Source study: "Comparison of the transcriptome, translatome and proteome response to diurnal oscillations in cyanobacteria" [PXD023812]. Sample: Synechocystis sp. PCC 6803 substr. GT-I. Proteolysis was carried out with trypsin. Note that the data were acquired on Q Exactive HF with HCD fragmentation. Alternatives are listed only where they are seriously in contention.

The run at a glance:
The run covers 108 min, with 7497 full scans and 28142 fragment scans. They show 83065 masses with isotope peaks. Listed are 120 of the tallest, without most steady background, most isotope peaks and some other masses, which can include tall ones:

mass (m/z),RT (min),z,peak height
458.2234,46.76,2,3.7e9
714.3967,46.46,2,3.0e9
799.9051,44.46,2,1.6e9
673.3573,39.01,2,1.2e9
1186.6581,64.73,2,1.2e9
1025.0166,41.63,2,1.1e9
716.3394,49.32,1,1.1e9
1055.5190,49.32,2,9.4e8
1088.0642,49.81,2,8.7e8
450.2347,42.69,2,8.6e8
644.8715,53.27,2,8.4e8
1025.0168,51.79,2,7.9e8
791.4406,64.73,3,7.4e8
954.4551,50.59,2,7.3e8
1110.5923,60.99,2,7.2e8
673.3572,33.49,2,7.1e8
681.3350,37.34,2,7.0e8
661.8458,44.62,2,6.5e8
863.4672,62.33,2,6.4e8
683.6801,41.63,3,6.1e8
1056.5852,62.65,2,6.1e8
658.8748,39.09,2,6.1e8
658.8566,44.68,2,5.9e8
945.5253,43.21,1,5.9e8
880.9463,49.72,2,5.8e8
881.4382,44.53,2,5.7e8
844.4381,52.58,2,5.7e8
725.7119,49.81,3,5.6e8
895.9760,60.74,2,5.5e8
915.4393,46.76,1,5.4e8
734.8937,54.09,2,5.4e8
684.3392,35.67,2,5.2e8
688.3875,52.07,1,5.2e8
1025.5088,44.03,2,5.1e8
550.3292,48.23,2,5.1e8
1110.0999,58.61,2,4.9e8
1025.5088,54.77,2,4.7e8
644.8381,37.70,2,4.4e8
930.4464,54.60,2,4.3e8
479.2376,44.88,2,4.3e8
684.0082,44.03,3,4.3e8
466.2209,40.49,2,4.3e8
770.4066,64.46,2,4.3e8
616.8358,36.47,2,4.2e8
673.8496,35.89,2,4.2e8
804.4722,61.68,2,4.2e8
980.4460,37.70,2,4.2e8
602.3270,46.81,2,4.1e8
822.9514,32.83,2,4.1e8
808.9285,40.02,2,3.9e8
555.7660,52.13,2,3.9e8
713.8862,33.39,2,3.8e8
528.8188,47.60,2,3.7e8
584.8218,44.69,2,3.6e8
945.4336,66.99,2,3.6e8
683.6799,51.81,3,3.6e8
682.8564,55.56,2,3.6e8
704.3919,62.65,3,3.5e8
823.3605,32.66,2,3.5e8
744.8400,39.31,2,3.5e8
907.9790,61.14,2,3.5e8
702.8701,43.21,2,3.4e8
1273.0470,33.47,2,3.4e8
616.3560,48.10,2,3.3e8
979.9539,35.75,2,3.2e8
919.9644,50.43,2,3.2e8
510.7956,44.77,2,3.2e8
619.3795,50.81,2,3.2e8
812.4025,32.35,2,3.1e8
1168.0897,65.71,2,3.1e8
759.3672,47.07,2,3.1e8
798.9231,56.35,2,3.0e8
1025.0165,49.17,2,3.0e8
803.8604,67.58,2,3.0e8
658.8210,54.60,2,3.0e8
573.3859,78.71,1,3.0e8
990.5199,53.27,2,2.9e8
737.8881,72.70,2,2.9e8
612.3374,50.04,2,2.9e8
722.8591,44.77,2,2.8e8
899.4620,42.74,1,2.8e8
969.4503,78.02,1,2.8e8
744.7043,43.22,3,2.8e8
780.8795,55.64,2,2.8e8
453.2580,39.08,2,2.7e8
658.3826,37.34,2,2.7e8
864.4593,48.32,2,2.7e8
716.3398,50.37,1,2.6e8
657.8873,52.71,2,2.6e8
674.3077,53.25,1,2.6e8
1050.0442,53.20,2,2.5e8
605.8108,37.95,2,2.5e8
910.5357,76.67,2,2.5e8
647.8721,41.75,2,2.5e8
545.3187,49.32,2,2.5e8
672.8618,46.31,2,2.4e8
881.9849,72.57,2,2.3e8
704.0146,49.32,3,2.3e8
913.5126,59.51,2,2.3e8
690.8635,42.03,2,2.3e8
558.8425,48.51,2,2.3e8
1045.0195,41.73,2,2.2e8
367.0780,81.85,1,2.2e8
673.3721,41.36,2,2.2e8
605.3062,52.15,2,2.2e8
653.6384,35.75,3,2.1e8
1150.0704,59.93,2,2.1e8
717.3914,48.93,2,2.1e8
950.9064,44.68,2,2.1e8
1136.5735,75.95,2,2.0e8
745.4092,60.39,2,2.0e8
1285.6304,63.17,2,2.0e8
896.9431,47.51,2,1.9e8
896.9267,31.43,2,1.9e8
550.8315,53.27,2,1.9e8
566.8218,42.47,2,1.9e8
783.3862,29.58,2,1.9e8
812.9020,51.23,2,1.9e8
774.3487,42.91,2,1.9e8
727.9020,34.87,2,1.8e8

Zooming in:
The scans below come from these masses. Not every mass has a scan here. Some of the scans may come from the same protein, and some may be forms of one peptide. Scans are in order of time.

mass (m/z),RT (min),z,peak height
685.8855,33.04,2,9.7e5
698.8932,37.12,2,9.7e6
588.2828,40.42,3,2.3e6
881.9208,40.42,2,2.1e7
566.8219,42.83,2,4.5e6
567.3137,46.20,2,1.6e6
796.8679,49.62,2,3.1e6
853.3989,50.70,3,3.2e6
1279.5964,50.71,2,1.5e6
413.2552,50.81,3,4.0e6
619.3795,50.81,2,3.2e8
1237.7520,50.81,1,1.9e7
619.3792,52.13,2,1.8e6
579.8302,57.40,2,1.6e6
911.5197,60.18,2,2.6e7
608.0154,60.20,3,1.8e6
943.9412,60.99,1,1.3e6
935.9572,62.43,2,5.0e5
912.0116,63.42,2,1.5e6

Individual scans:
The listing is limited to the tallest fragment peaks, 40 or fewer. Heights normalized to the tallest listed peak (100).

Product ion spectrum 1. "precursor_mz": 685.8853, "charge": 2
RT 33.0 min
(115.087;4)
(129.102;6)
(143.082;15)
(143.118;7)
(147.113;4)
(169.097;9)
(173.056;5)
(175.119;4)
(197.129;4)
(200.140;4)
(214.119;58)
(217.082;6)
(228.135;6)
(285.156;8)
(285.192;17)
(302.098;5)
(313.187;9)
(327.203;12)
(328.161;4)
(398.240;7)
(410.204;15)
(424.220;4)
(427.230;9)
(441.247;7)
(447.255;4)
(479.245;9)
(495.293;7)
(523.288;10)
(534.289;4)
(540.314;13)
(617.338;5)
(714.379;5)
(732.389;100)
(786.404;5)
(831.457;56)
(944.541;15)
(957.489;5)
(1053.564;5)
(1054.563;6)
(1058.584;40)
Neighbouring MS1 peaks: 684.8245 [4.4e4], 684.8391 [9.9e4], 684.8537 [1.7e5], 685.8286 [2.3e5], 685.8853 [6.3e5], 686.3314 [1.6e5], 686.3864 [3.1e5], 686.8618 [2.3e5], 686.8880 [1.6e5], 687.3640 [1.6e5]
What each peak is: 147.11: y1 +K, 447.26: y5, 534.29: y6 +S, 732.39: y8 +PT, 831.46: y9 +V, 944.54: y10 +I, 1058.58: y11 +N, 143.08: b2 +AA, 214.12: b3 +A, 313.19: b4 +V, 427.23: b5 +N, 540.31: b6 +I, 129.10: y1-H2O, 200.14: y2-H2O, 714.38: y8-H2O, 410.20: b5-NH3, 523.29: b6-NH3, 115.09: a2, 285.19: a4, 197.13: internal VP, 228.14: internal NI, 285.16: internal AVN, 327.20: internal VNI, 398.24: internal AVNI
Best match: AAAVNIVPTSTGAAK
Reliability: very strong

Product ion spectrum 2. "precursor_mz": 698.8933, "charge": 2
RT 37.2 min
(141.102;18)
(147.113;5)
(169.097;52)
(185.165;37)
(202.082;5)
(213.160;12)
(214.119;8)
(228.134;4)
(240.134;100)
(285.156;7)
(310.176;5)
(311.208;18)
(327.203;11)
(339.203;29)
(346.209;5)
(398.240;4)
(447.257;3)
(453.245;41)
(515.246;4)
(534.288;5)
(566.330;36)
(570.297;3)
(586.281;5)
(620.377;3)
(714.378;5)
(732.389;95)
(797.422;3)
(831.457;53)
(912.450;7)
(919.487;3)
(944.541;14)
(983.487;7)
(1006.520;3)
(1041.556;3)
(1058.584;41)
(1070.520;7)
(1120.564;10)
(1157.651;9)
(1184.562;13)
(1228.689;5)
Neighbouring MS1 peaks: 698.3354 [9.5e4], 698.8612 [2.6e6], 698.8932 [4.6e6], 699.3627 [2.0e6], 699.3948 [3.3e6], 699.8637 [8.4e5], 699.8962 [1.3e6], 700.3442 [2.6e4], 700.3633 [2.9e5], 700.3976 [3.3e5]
Relative to scan 1, the neutral mass is about 26.02 Da heavier. Recurring here: that scan's y1, y5, y6, y8, y9, y10 and y11. Moved by the same mass: scan 1's b2 to 169.10, b3 to 240.13, b4 to 339.20, b5 to 453.25, b6 to 566.33.
What each peak is: 147.11: y1 +K, 346.21: y4 +GAA, 447.26: y5 +T, 534.29: y6 +S, 732.39: y8 +PT, 831.46: y9 +V, 944.54: y10 +I, 1058.58: y11 +N, 1157.65: y12 +V, 1228.69: y13 +A, 169.10: b2 +(+26.02)-AA, 240.13: b3 +A, 339.20: b4 +V, 453.25: b5 +N, 566.33: b6 +I, 714.38: y8-H2O, 1041.56: y11-NH3, 141.10: a2, 311.21: a4, 185.17: internal IV-CO, 213.16: internal IV, 214.12: internal VN, 228.13: internal NI, 285.16: internal AVN, 327.20: internal VNI, 398.24: internal AVNI, 515.25: internal PTSTGA
Best match: (+26.02)-AAAVNIVPTSTGAAK
Reliability: strong

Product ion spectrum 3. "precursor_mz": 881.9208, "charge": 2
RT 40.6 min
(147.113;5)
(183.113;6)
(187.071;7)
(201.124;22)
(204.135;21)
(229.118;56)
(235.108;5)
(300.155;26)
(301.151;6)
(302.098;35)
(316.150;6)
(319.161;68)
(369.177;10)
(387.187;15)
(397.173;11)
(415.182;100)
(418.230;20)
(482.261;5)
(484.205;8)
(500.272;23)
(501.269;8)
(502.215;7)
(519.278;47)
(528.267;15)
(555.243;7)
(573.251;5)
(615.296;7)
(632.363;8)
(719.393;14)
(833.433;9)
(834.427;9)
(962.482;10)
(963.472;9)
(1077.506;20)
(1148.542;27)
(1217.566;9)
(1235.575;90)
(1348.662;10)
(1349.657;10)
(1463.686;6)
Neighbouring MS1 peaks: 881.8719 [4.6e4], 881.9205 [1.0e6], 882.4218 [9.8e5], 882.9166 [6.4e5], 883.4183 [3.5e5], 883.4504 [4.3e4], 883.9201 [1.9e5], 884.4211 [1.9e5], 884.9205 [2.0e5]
What each peak is: 147.11: y1 +K, 204.14: y2 +G, 319.16: y3 +N(+0.98), 418.23: y4 +V, 519.28: y5 +T, 632.36: y6 +I, 719.39: y7 +S, 833.43: y8 +N, 962.48: y9 +E, 1077.51: y10 +D, 1148.54: y11 +A, 1235.58: y12 +S, 1348.66: y13 +I, 1463.69: y14 +D, 229.12: b2 +LD, 300.16: b3 +A, 415.18: b4 +D, 528.27: b5 +I, 615.30: b6 +S, 301.15: y3-H2O, 501.27: y5-H2O, 1217.57: y12-H2O, 397.17: b4-H2O, 201.12: a2, 387.19: a4, 500.27: a5, 187.07: internal DA, 302.10: internal DAD, 316.15: internal DIS, 1349.66: y13 iso1
Best match: LDADISADENSITVN(+0.98)GK
Reliability: very strong

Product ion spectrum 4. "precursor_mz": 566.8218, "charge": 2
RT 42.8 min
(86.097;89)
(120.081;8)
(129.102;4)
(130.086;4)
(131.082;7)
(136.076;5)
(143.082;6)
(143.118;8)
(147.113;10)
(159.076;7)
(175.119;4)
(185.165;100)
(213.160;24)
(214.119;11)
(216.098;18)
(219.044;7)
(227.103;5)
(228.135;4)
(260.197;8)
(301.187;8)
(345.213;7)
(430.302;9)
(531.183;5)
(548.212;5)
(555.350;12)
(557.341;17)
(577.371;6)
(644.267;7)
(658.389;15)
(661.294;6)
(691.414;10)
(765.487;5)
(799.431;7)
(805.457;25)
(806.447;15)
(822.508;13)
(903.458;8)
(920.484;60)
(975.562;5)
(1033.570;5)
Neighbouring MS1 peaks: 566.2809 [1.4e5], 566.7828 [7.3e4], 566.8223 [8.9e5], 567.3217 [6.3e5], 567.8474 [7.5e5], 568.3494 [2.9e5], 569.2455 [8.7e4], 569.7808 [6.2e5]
What each peak is: 147.11: y1 +K, 260.20: y2 +I, 430.30: y4 +GI, 577.37: y5 +F, 691.41: y6 +N, 806.45: y7 +D, 920.48: y8 +N, 1033.57: y9 +I, 213.16: b2 +VI, 129.10: y1-H2O, 130.09: y1-NH3, 903.46: y8-NH3, 185.17: a2, 228.14: internal IN, 86.10: imm. L/I, 120.08: imm. F
Best match: VINDNFGIIK
Reliability: very strong

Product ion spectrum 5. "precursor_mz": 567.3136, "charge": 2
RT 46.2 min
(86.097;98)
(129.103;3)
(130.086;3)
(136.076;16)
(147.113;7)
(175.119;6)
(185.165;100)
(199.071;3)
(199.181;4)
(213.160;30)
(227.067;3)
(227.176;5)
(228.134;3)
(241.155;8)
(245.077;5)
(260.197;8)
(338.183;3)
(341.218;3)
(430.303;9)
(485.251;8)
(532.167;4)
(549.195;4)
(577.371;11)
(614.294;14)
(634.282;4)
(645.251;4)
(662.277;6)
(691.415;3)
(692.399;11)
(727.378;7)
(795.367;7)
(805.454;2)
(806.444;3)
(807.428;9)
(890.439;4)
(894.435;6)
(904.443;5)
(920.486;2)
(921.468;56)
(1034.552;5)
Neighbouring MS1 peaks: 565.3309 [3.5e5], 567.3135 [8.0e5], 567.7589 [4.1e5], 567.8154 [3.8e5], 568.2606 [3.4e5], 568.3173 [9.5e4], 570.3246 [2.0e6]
Compared with scan 4, the neutral mass is about 0.98 Da heavier. Shared peaks include that scan's b2, y1, y2, y4 and y5. Moved by the same mass: scan 4's y6 to 692.40, y7 to 807.43, y8 to 921.47, y9 to 1034.55.
What each peak is: 147.11: y1 +K, 260.20: y2 +I, 430.30: y4 +GI, 577.37: y5 +F, 692.40: y6 +N(+0.98), 807.43: y7 +D, 921.47: y8 +N, 1034.55: y9 +I, 213.16: b2 +VI, 129.10: y1-H2O, 130.09: y1-NH3, 904.44: y8-NH3, 185.17: a2, 199.18: internal II-CO, 227.18: internal II, 228.13: internal IN, 86.10: imm. L/I
Best match: VINDN(+0.98)FGIIK
Reliability: strong
Other possibilities: VIN(+0.98)DNFGIIK [very weak]
Same sequence; the site is what is uncertain.

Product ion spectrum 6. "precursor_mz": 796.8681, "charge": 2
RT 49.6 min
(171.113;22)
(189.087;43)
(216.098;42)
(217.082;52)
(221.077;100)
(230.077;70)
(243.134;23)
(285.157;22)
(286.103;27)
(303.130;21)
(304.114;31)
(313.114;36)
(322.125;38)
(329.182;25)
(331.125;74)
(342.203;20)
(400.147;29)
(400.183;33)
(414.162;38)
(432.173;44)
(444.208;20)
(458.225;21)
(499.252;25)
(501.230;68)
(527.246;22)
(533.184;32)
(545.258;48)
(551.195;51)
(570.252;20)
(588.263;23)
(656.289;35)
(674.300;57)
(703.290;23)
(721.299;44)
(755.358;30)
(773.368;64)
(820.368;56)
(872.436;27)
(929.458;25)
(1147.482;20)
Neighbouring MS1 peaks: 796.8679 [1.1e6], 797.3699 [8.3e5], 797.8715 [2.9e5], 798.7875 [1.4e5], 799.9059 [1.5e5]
What each peak is: 221.08: y2 +SD, 322.13: y3 +T, 551.20: y5 +ND, 721.30: y7 +GI, 820.37: y8 +V, 217.08: b2 +TD, 304.11: b3 +S, 432.17: b4 +Q, 545.26: b5 +L, 674.30: b6 +E, 773.37: b7 +V, 872.44: b8 +V, 929.46: b9 +G, 533.18: y5-H2O, 703.29: y7-H2O, 286.10: b3-H2O, 414.16: b4-H2O, 527.25: b5-H2O, 656.29: b6-H2O, 755.36: b7-H2O, 189.09: a2, 171.11: internal GI, 216.10: internal SQ, 230.08: internal ND, 243.13: internal LE, 285.16: internal GIN, 313.11: internal DSQ-H2O, 329.18: internal SQL, 331.13: internal DSQ, 342.20: internal LEV, 400.18: internal GIND, 444.21: internal DSQL, 458.23: internal SQLE
Best match: TDSQLEVVGINDTSD
Reliability: very strong

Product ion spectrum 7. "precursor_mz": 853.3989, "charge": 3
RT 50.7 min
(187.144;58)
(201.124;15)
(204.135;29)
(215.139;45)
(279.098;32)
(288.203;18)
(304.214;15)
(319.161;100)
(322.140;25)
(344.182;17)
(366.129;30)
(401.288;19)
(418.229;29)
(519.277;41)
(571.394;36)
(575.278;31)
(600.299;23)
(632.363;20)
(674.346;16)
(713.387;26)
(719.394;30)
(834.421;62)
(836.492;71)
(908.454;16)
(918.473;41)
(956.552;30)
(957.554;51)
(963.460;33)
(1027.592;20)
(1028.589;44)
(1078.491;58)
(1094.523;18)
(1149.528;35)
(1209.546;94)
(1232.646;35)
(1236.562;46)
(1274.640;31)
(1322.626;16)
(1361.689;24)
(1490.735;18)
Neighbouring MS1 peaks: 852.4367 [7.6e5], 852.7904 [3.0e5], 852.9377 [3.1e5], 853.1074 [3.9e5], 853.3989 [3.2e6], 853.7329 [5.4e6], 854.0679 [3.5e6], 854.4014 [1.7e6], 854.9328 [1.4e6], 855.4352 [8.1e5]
Against scan 3, the neutral mass is about 795.35 Da heavier. Recurring here: that scan's y2, y3, y4, y5, y6 and y7.
What each peak is: 204.14: y2 +GK, 319.16: y3 +N(+0.98), 418.23: y4 +V, 519.28: y5 +T, 632.36: y6 +I, 719.39: y7 +S, 834.42: y8 +N(+0.98), 963.46: y9 +E, 1078.49: y10 +D, 1149.53: y11 +A, 1236.56: y12 +S, 279.10: b2 +YD, 366.13: b3 +S, 908.45: b8, 1094.52: b10 +DA, 1209.55: b11 +D, 1322.63: b12 +I, 187.14: internal IT-CO, 201.12: internal IS, 215.14: internal IT
Best match: YDSMLGKLDADISADEN(+0.98)SITVN(+0.98)GK
Reliability: very strong

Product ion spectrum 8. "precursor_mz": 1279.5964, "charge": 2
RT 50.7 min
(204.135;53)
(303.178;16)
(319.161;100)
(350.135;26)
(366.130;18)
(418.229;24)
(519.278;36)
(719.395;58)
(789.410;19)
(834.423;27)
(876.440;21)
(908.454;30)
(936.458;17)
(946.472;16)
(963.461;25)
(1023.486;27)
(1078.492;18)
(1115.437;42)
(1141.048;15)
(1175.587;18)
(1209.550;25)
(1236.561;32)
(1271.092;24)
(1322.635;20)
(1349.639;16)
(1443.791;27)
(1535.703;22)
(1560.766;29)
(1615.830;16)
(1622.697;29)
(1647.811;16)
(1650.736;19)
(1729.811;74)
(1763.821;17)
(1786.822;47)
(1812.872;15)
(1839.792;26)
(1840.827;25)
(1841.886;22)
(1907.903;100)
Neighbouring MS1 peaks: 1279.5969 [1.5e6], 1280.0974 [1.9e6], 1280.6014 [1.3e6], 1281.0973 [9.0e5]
Same neutral mass as scan 7, in a different charge state and at about the same time. Recurring here: that scan's y3, y4, y5, y7, y8, y9, y10 and y12.
What each peak is: 204.14: y2 +GK, 319.16: y3 +N(+0.98), 418.23: y4 +V, 519.28: y5 +T, 719.40: y7 +SI, 834.42: y8 +N(+0.98), 963.46: y9 +E, 1078.49: y10 +D, 1236.56: y12 +SA, 1349.64: y13 +I, 1535.70: y15 +AD, 1650.74: y16 +D, 1763.82: y17 +L, 946.47: y18²⁺ +K, 366.13: b3 +YDS, 908.45: b8, 1023.49: b9 +D, 1209.55: b11 +AD, 1322.64: b12 +I, 1839.79: b17, 1271.09: precursor-NH3²⁺
Best match: YDSMLGKLDADISADEN(+0.98)SITVN(+0.98)GK
Reliability: very strong

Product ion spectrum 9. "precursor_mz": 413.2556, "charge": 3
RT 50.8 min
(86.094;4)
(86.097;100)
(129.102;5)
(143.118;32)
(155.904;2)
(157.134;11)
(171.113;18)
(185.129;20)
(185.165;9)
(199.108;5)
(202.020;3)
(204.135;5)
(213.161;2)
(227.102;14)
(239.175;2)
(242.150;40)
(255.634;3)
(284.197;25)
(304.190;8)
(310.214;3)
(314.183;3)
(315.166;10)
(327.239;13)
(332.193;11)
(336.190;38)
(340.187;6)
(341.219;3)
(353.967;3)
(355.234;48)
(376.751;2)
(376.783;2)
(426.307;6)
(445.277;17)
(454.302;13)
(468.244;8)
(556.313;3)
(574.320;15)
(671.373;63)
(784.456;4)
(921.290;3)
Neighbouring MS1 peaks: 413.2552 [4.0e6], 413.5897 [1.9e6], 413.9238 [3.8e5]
What each peak is: 204.14: y2 +GK, 332.19: y3 +Q, 445.28: y4 +L, 574.32: y5 +E, 671.37: y6 +P, 336.19: y6²⁺, 784.46: y7 +I, 171.11: b2 +AV, 242.15: b3 +A, 355.23: b4 +L, 454.30: b5 +V, 129.10: y1-H2O, 314.18: y3-H2O, 315.17: y3-NH3, 556.31: y5-H2O, 143.12: a2, 327.24: a4, 426.31: a5, 157.13: internal AL-CO, 185.13: internal AL, 185.17: internal LV-CO, 199.11: internal PE-CO, 213.16: internal LV, 227.10: internal PE, 284.20: internal VAL, 310.21: internal VIP, 340.19: internal IPE, 468.24: internal PELQ, 86.10: imm. L/I
Best match: AVALVIPELQGK
Reliability: very strong

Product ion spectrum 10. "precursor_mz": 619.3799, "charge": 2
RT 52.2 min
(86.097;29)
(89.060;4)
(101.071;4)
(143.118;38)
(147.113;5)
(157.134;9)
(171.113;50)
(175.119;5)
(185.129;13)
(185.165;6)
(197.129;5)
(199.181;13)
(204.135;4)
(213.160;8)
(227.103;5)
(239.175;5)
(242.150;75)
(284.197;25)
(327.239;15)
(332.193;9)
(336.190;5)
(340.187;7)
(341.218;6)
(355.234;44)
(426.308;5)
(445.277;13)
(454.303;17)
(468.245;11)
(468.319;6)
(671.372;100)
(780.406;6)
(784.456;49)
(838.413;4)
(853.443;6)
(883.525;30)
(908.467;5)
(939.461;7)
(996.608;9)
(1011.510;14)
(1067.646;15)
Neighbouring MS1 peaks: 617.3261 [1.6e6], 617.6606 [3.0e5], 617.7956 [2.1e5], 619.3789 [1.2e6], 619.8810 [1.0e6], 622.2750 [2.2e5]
The same neutral mass as scan 9, in a different charge state. The peaks in common include scan 9's b4, b5, y2, y3, y4, y6, y6²⁺ and y7.
What each peak is: 147.11: y1 +K, 204.14: y2 +G, 332.19: y3 +Q, 445.28: y4 +L, 671.37: y6 +PE, 336.19: y6²⁺, 784.46: y7 +I, 883.53: y8 +V, 996.61: y9 +L, 1067.65: y10 +A, 171.11: b2 +AV, 242.15: b3 +A, 355.23: b4 +L, 454.30: b5 +V, 143.12: a2, 327.24: a4, 426.31: a5, 157.13: internal AL-CO, 185.13: internal AL, 185.17: internal LV-CO, 213.16: internal LV, 227.10: internal PE, 284.20: internal VAL, 340.19: internal IPE, 468.25: internal PELQ, 86.10: imm. L/I, 101.07: imm. Q
Best match: AVALVIPELQGK
Reliability: very strong

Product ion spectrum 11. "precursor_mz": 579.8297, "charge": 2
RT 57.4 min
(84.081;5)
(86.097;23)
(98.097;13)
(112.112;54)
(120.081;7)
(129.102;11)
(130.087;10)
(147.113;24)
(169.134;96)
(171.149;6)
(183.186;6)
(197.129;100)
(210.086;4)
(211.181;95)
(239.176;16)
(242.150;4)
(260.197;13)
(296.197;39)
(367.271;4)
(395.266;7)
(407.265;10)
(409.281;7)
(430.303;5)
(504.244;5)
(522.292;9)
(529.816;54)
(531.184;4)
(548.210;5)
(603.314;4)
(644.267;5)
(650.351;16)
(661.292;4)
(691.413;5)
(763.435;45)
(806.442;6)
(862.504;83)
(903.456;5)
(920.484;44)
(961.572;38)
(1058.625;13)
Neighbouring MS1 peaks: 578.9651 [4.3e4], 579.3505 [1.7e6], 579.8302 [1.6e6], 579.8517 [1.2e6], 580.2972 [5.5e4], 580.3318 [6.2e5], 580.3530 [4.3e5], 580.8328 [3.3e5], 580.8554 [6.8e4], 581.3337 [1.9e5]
Relative to scan 4, this peptide measures about 26.02 Da heavier. The peaks in common include that scan's y1, y2, y4, y6, y7 and y8. Shifted by that mass: that scan's b2 to 239.18.
What each peak is: 147.11: y1 +K, 260.20: y2 +I, 430.30: y4 +GI, 691.41: y6 +NF, 806.44: y7 +D, 920.48: y8 +N, 239.18: b2 +(+26.02)-VI, 129.10: y1-H2O, 130.09: y1-NH3, 903.46: y8-NH3, 98.10: a1, 211.18: a2, 84.08: imm. K-NH3, 86.10: imm. L/I, 120.08: imm. F
Best match: (+26.02)-VINDNFGIIK
Reliability: moderate

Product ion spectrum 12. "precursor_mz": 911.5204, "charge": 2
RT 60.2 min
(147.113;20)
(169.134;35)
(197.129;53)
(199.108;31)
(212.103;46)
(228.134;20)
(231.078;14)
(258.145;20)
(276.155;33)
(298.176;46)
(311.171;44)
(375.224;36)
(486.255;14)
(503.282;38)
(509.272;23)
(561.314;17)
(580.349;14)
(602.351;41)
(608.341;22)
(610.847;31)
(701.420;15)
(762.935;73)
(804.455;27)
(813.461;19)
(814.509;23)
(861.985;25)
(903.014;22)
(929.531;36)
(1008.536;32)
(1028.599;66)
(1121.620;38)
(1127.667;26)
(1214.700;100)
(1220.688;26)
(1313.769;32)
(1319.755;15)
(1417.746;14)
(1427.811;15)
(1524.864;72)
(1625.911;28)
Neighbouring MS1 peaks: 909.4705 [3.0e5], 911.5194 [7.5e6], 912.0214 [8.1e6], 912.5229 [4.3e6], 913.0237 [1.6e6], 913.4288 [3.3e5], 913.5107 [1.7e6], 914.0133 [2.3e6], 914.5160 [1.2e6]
What each peak is: 147.11: y1 +K, 276.16: y2 +E, 375.22: y3 +V, 503.28: y4 +Q, 602.35: y5 +V, 701.42: y6 +V, 814.51: y7 +L, 929.53: y8 +D, 1028.60: y9 +V, 1127.67: y10 +V, 1214.70: y11 +S, 1313.77: y12 +V, 1427.81: y13 +N, 1524.86: y14 +P, 762.94: y14²⁺, 1625.91: y15 +T, 813.46: y15²⁺, 861.99: y16²⁺ +P, 197.13: b2 +VP, 298.18: b3 +T, 509.27: b5 +PN, 608.34: b6 +V, 1008.54: b10, 1121.62: b11 +L, 1220.69: b12 +V, 1319.76: b13 +V, 258.15: y2-H2O, 486.26: y4-NH3, 804.46: y15-H2O²⁺, 169.13: a2, 580.35: a6, 903.01: precursor-NH3²⁺, 199.11: internal PT, 212.10: internal PN, 228.13: internal VQ, 311.17: internal PNV
Best match: VPTPNVSVVDLVVQVEK
Reliability: very strong

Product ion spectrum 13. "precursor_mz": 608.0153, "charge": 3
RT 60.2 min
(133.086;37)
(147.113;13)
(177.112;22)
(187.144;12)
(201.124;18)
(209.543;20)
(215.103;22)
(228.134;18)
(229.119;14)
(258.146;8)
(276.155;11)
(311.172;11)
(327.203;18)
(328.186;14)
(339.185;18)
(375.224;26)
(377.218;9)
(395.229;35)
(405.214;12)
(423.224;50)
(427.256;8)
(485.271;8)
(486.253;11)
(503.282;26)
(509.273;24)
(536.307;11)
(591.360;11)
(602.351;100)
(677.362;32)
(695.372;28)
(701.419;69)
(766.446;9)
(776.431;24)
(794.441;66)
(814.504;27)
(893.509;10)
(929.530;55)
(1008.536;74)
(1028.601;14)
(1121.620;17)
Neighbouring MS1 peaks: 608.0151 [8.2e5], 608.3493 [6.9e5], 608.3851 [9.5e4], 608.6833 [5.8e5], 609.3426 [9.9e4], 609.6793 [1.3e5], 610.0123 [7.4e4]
Same neutral mass as scan 12, at another charge and at about the same time. Shared peaks include that scan's y2, y3, y4, y5, y6, y7, y8 and y9.
What each peak is: 147.11: y1 +K, 276.16: y2 +E, 375.22: y3 +V, 503.28: y4 +Q, 602.35: y5 +V, 701.42: y6 +V, 814.50: y7 +L, 929.53: y8 +D, 1028.60: y9 +V, 395.23: b4, 509.27: b5 +N, 695.37: b7 +VS, 794.44: b8 +V, 893.51: b9 +V, 1008.54: b10 +D, 1121.62: b11 +L, 258.15: y2-H2O, 485.27: y4-H2O, 486.25: y4-NH3, 377.22: b4-H2O, 677.36: b7-H2O, 776.43: b8-H2O, 766.45: a8, 201.12: internal DL-CO, 215.10: internal VD, 228.13: internal VQ, 229.12: internal DL, 311.17: internal PNV, 327.20: internal VVQ, 328.19: internal VDL, 427.26: internal VVDL
Best match: VPTPNVSVVDLVVQVEK
Reliability: very strong

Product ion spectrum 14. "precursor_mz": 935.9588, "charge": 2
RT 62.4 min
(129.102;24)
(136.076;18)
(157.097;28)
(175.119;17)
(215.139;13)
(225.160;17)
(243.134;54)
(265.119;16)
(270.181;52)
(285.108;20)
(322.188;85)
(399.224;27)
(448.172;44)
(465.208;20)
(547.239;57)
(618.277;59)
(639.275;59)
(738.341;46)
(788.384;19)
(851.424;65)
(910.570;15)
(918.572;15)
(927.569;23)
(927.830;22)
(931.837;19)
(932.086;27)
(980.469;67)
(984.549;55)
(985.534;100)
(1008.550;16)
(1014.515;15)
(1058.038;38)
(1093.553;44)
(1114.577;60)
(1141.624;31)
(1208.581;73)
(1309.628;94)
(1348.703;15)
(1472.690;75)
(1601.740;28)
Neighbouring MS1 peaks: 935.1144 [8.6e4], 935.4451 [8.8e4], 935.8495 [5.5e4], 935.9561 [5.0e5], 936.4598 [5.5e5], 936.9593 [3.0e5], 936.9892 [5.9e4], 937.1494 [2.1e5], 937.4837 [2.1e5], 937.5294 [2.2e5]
What each peak is: 175.12: y1 +R, 322.19: y2 +F, 639.28: y5 +SS(+27.99)D, 738.34: y6 +V, 851.42: y7 +L, 980.47: y8 +E, 1093.55: y9 +L, 1208.58: y10 +D, 1309.63: y11 +T, 1472.69: y12 +Y, 1601.74: y13 +E, 157.10: b2 +GV, 270.18: b3 +L, 399.22: b4 +E, 129.10: a2, 215.14: internal LE-CO, 243.13: internal LE, 265.12: internal YT, 136.08: imm. Y
Best match: GVLEYTDLELVSS(+27.99)DFR
Reliability: weak
Other possibilities: GVLEYTDLELVS(+27.99)SDFR [weak]
Same sequence; the site is what is uncertain.

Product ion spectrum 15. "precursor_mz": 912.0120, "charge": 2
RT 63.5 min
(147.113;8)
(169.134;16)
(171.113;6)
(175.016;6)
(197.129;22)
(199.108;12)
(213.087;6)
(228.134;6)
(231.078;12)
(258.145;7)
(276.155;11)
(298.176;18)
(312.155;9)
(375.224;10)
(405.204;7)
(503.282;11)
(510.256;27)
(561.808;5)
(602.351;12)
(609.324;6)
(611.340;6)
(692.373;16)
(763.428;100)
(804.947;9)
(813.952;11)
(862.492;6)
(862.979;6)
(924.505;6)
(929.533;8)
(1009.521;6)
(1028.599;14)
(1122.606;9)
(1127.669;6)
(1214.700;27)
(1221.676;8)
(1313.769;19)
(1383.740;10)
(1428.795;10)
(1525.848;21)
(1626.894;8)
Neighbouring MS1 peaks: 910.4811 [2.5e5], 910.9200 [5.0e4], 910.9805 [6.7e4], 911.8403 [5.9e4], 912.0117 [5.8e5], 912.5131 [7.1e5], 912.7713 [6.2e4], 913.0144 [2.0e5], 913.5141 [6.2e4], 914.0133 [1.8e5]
Relative to scan 12, this peptide measures about 0.98 Da heavier. Recurring here: that scan's y3, y4, y5, y8, y9, y10, y11 and y12. Moved by the same mass: scan 12's b5 to 510.26, b6 to 609.32, b10 to 1009.52, b11 to 1122.61, b12 to 1221.68.
What each peak is: 147.11: y1 +K, 276.16: y2 +E, 375.22: y3 +V, 503.28: y4 +Q, 602.35: y5 +V, 929.53: y8 +DLV, 1028.60: y9 +V, 1127.67: y10 +V, 1214.70: y11 +S, 1313.77: y12 +V, 1428.80: y13 +N(+0.98), 1525.85: y14 +P, 763.43: y14²⁺, 1626.89: y15 +T, 813.95: y15²⁺, 197.13: b2 +VP, 298.18: b3 +T, 510.26: b5 +PN(+0.98), 609.32: b6 +V, 1009.52: b10, 1122.61: b11 +L, 1221.68: b12 +V, 258.15: y2-H2O, 804.95: y15-H2O²⁺, 169.13: a2, 171.11: internal PT-CO, 199.11: internal PT, 213.09: internal PN(+0.98), 228.13: internal VQ, 312.16: internal PN(+0.98)V
Best match: VPTPN(+0.98)VSVVDLVVQVEK
Reliability: very strong

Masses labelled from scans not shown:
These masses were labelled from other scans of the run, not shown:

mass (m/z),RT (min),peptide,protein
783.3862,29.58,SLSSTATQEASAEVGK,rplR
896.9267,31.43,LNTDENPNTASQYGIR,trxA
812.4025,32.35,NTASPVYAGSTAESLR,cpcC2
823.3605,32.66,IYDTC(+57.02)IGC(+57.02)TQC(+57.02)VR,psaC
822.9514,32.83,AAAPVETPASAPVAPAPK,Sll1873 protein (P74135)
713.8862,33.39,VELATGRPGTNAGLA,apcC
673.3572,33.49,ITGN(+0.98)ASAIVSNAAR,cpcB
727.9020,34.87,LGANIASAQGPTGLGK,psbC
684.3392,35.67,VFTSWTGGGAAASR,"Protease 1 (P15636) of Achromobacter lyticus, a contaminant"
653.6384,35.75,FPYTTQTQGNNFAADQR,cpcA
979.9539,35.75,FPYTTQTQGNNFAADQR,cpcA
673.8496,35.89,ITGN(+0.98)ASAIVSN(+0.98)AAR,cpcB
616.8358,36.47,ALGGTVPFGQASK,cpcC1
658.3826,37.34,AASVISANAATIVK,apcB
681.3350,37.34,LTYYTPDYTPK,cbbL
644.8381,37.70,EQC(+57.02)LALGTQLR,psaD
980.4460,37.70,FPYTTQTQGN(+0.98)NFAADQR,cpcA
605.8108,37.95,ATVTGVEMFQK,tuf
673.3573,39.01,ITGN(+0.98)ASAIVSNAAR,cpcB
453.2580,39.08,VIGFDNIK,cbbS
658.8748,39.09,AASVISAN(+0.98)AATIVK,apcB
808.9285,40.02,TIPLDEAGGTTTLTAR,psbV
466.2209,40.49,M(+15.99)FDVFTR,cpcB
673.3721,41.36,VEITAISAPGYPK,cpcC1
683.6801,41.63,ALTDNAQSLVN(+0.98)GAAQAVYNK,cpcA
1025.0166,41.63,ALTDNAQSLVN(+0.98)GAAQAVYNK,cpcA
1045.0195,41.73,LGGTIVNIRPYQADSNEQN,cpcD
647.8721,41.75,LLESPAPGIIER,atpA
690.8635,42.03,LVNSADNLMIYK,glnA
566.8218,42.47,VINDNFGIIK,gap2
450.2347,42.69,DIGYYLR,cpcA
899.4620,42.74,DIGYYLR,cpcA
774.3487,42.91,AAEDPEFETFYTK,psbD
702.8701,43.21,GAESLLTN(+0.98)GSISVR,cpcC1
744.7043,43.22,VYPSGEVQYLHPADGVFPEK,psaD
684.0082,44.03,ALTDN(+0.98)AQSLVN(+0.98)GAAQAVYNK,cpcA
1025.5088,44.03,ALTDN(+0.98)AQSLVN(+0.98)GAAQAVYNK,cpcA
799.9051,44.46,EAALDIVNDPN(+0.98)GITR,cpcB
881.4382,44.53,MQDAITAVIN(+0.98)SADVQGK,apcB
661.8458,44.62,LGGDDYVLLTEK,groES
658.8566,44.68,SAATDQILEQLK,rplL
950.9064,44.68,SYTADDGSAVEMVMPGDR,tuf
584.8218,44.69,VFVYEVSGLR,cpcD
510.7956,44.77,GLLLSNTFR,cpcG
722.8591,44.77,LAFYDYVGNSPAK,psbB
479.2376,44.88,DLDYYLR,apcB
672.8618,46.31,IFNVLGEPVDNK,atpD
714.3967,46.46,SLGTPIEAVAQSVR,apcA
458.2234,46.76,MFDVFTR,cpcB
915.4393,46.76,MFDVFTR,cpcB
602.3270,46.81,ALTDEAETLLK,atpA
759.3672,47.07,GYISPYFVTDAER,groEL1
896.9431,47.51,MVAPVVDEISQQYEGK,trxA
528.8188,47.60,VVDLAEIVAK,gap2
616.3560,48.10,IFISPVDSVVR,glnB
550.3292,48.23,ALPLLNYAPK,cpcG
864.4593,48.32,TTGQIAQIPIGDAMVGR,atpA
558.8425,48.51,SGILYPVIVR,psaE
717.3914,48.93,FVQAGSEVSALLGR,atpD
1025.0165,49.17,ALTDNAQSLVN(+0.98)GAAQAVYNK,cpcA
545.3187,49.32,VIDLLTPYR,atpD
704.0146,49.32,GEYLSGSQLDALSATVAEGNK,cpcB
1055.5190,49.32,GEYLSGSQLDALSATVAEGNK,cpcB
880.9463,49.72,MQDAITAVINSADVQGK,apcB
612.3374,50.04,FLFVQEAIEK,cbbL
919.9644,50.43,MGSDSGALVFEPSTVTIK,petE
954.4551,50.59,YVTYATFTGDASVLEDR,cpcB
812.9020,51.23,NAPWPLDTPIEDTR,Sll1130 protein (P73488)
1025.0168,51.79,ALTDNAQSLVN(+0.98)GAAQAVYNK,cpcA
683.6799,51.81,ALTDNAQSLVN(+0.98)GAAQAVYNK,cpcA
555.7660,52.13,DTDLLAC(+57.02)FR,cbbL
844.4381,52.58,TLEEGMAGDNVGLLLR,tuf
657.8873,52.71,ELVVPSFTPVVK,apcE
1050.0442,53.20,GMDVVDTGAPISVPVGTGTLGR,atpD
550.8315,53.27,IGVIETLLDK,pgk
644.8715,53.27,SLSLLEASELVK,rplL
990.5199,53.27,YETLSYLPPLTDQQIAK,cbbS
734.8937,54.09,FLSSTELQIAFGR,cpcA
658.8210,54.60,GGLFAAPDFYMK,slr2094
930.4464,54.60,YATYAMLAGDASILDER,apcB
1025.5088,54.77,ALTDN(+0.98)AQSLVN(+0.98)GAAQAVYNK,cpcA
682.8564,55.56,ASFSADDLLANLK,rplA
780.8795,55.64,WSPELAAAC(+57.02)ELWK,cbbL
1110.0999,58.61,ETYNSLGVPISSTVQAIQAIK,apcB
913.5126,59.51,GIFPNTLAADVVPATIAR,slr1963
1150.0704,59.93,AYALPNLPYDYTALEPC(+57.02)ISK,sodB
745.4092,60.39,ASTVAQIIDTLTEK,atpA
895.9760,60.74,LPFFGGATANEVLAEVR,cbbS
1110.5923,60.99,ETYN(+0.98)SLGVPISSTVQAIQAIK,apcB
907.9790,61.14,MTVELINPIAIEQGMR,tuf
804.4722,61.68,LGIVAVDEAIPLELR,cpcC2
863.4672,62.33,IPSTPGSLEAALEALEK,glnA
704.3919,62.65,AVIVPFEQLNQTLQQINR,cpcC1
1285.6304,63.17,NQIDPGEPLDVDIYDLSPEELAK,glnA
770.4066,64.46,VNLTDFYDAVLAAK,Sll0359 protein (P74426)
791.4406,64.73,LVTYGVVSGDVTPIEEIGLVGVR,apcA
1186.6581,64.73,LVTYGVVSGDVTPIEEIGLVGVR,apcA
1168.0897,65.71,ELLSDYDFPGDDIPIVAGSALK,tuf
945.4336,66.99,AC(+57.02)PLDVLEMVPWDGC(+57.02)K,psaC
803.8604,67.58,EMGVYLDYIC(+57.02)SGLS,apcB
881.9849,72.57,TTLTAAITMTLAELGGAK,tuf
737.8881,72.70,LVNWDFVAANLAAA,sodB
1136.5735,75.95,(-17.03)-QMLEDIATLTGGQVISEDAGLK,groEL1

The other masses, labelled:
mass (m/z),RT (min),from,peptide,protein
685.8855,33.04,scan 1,AAAVNIVPTSTGAAK,gap2
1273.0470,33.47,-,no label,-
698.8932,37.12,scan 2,(+26.02)-AAAVNIVPTSTGAAK,gap2
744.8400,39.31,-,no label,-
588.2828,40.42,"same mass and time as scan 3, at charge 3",LDADISADENSITVN(+0.98)GK,gap2
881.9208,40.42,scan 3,LDADISADENSITVN(+0.98)GK,gap2
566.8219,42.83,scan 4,VINDNFGIIK,gap2
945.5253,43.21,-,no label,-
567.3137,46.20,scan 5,VINDN(+0.98)FGIIK (site uncertain),gap2
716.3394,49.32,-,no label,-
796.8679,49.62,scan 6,TDSQLEVVGINDTSD,gap2
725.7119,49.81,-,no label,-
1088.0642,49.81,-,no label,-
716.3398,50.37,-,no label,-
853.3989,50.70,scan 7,YDSMLGKLDADISADEN(+0.98)SITVN(+0.98)GK,gap2
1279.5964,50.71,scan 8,YDSMLGKLDADISADEN(+0.98)SITVN(+0.98)GK,gap2
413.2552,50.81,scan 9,AVALVIPELQGK,gap2
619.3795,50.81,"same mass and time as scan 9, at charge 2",AVALVIPELQGK,gap2
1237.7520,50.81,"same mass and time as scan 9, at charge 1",AVALVIPELQGK,gap2
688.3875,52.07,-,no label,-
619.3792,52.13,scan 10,AVALVIPELQGK,gap2
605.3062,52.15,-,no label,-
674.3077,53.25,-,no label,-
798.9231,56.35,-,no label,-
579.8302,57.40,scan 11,(+26.02)-VINDNFGIIK (uncertain),"gap2, if the peptide is right"
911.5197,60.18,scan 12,VPTPNVSVVDLVVQVEK,gap2
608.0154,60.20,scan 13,VPTPNVSVVDLVVQVEK,gap2
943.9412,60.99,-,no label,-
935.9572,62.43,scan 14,GVLEYTDLELVSS(+27.99)DFR (site uncertain),gap2
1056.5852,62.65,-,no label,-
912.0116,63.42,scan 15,VPTPN(+0.98)VSVVDLVVQVEK,gap2
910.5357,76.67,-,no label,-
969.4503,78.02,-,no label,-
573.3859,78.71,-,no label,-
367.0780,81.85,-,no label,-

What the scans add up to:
- Scans 1, 2, 3, 4, 5, 6, 7, 8, 9, 10, 12, 13, 14 and 15: 8 peptides of Glyceraldehyde-3-phosphate dehydrogenase 2 (gap2, P80505). These scans cover residues 24-38, 48-71, 165-174, 202-228, 236-252 and 273-288 of its 337 residues. Scan 11 may belong here too.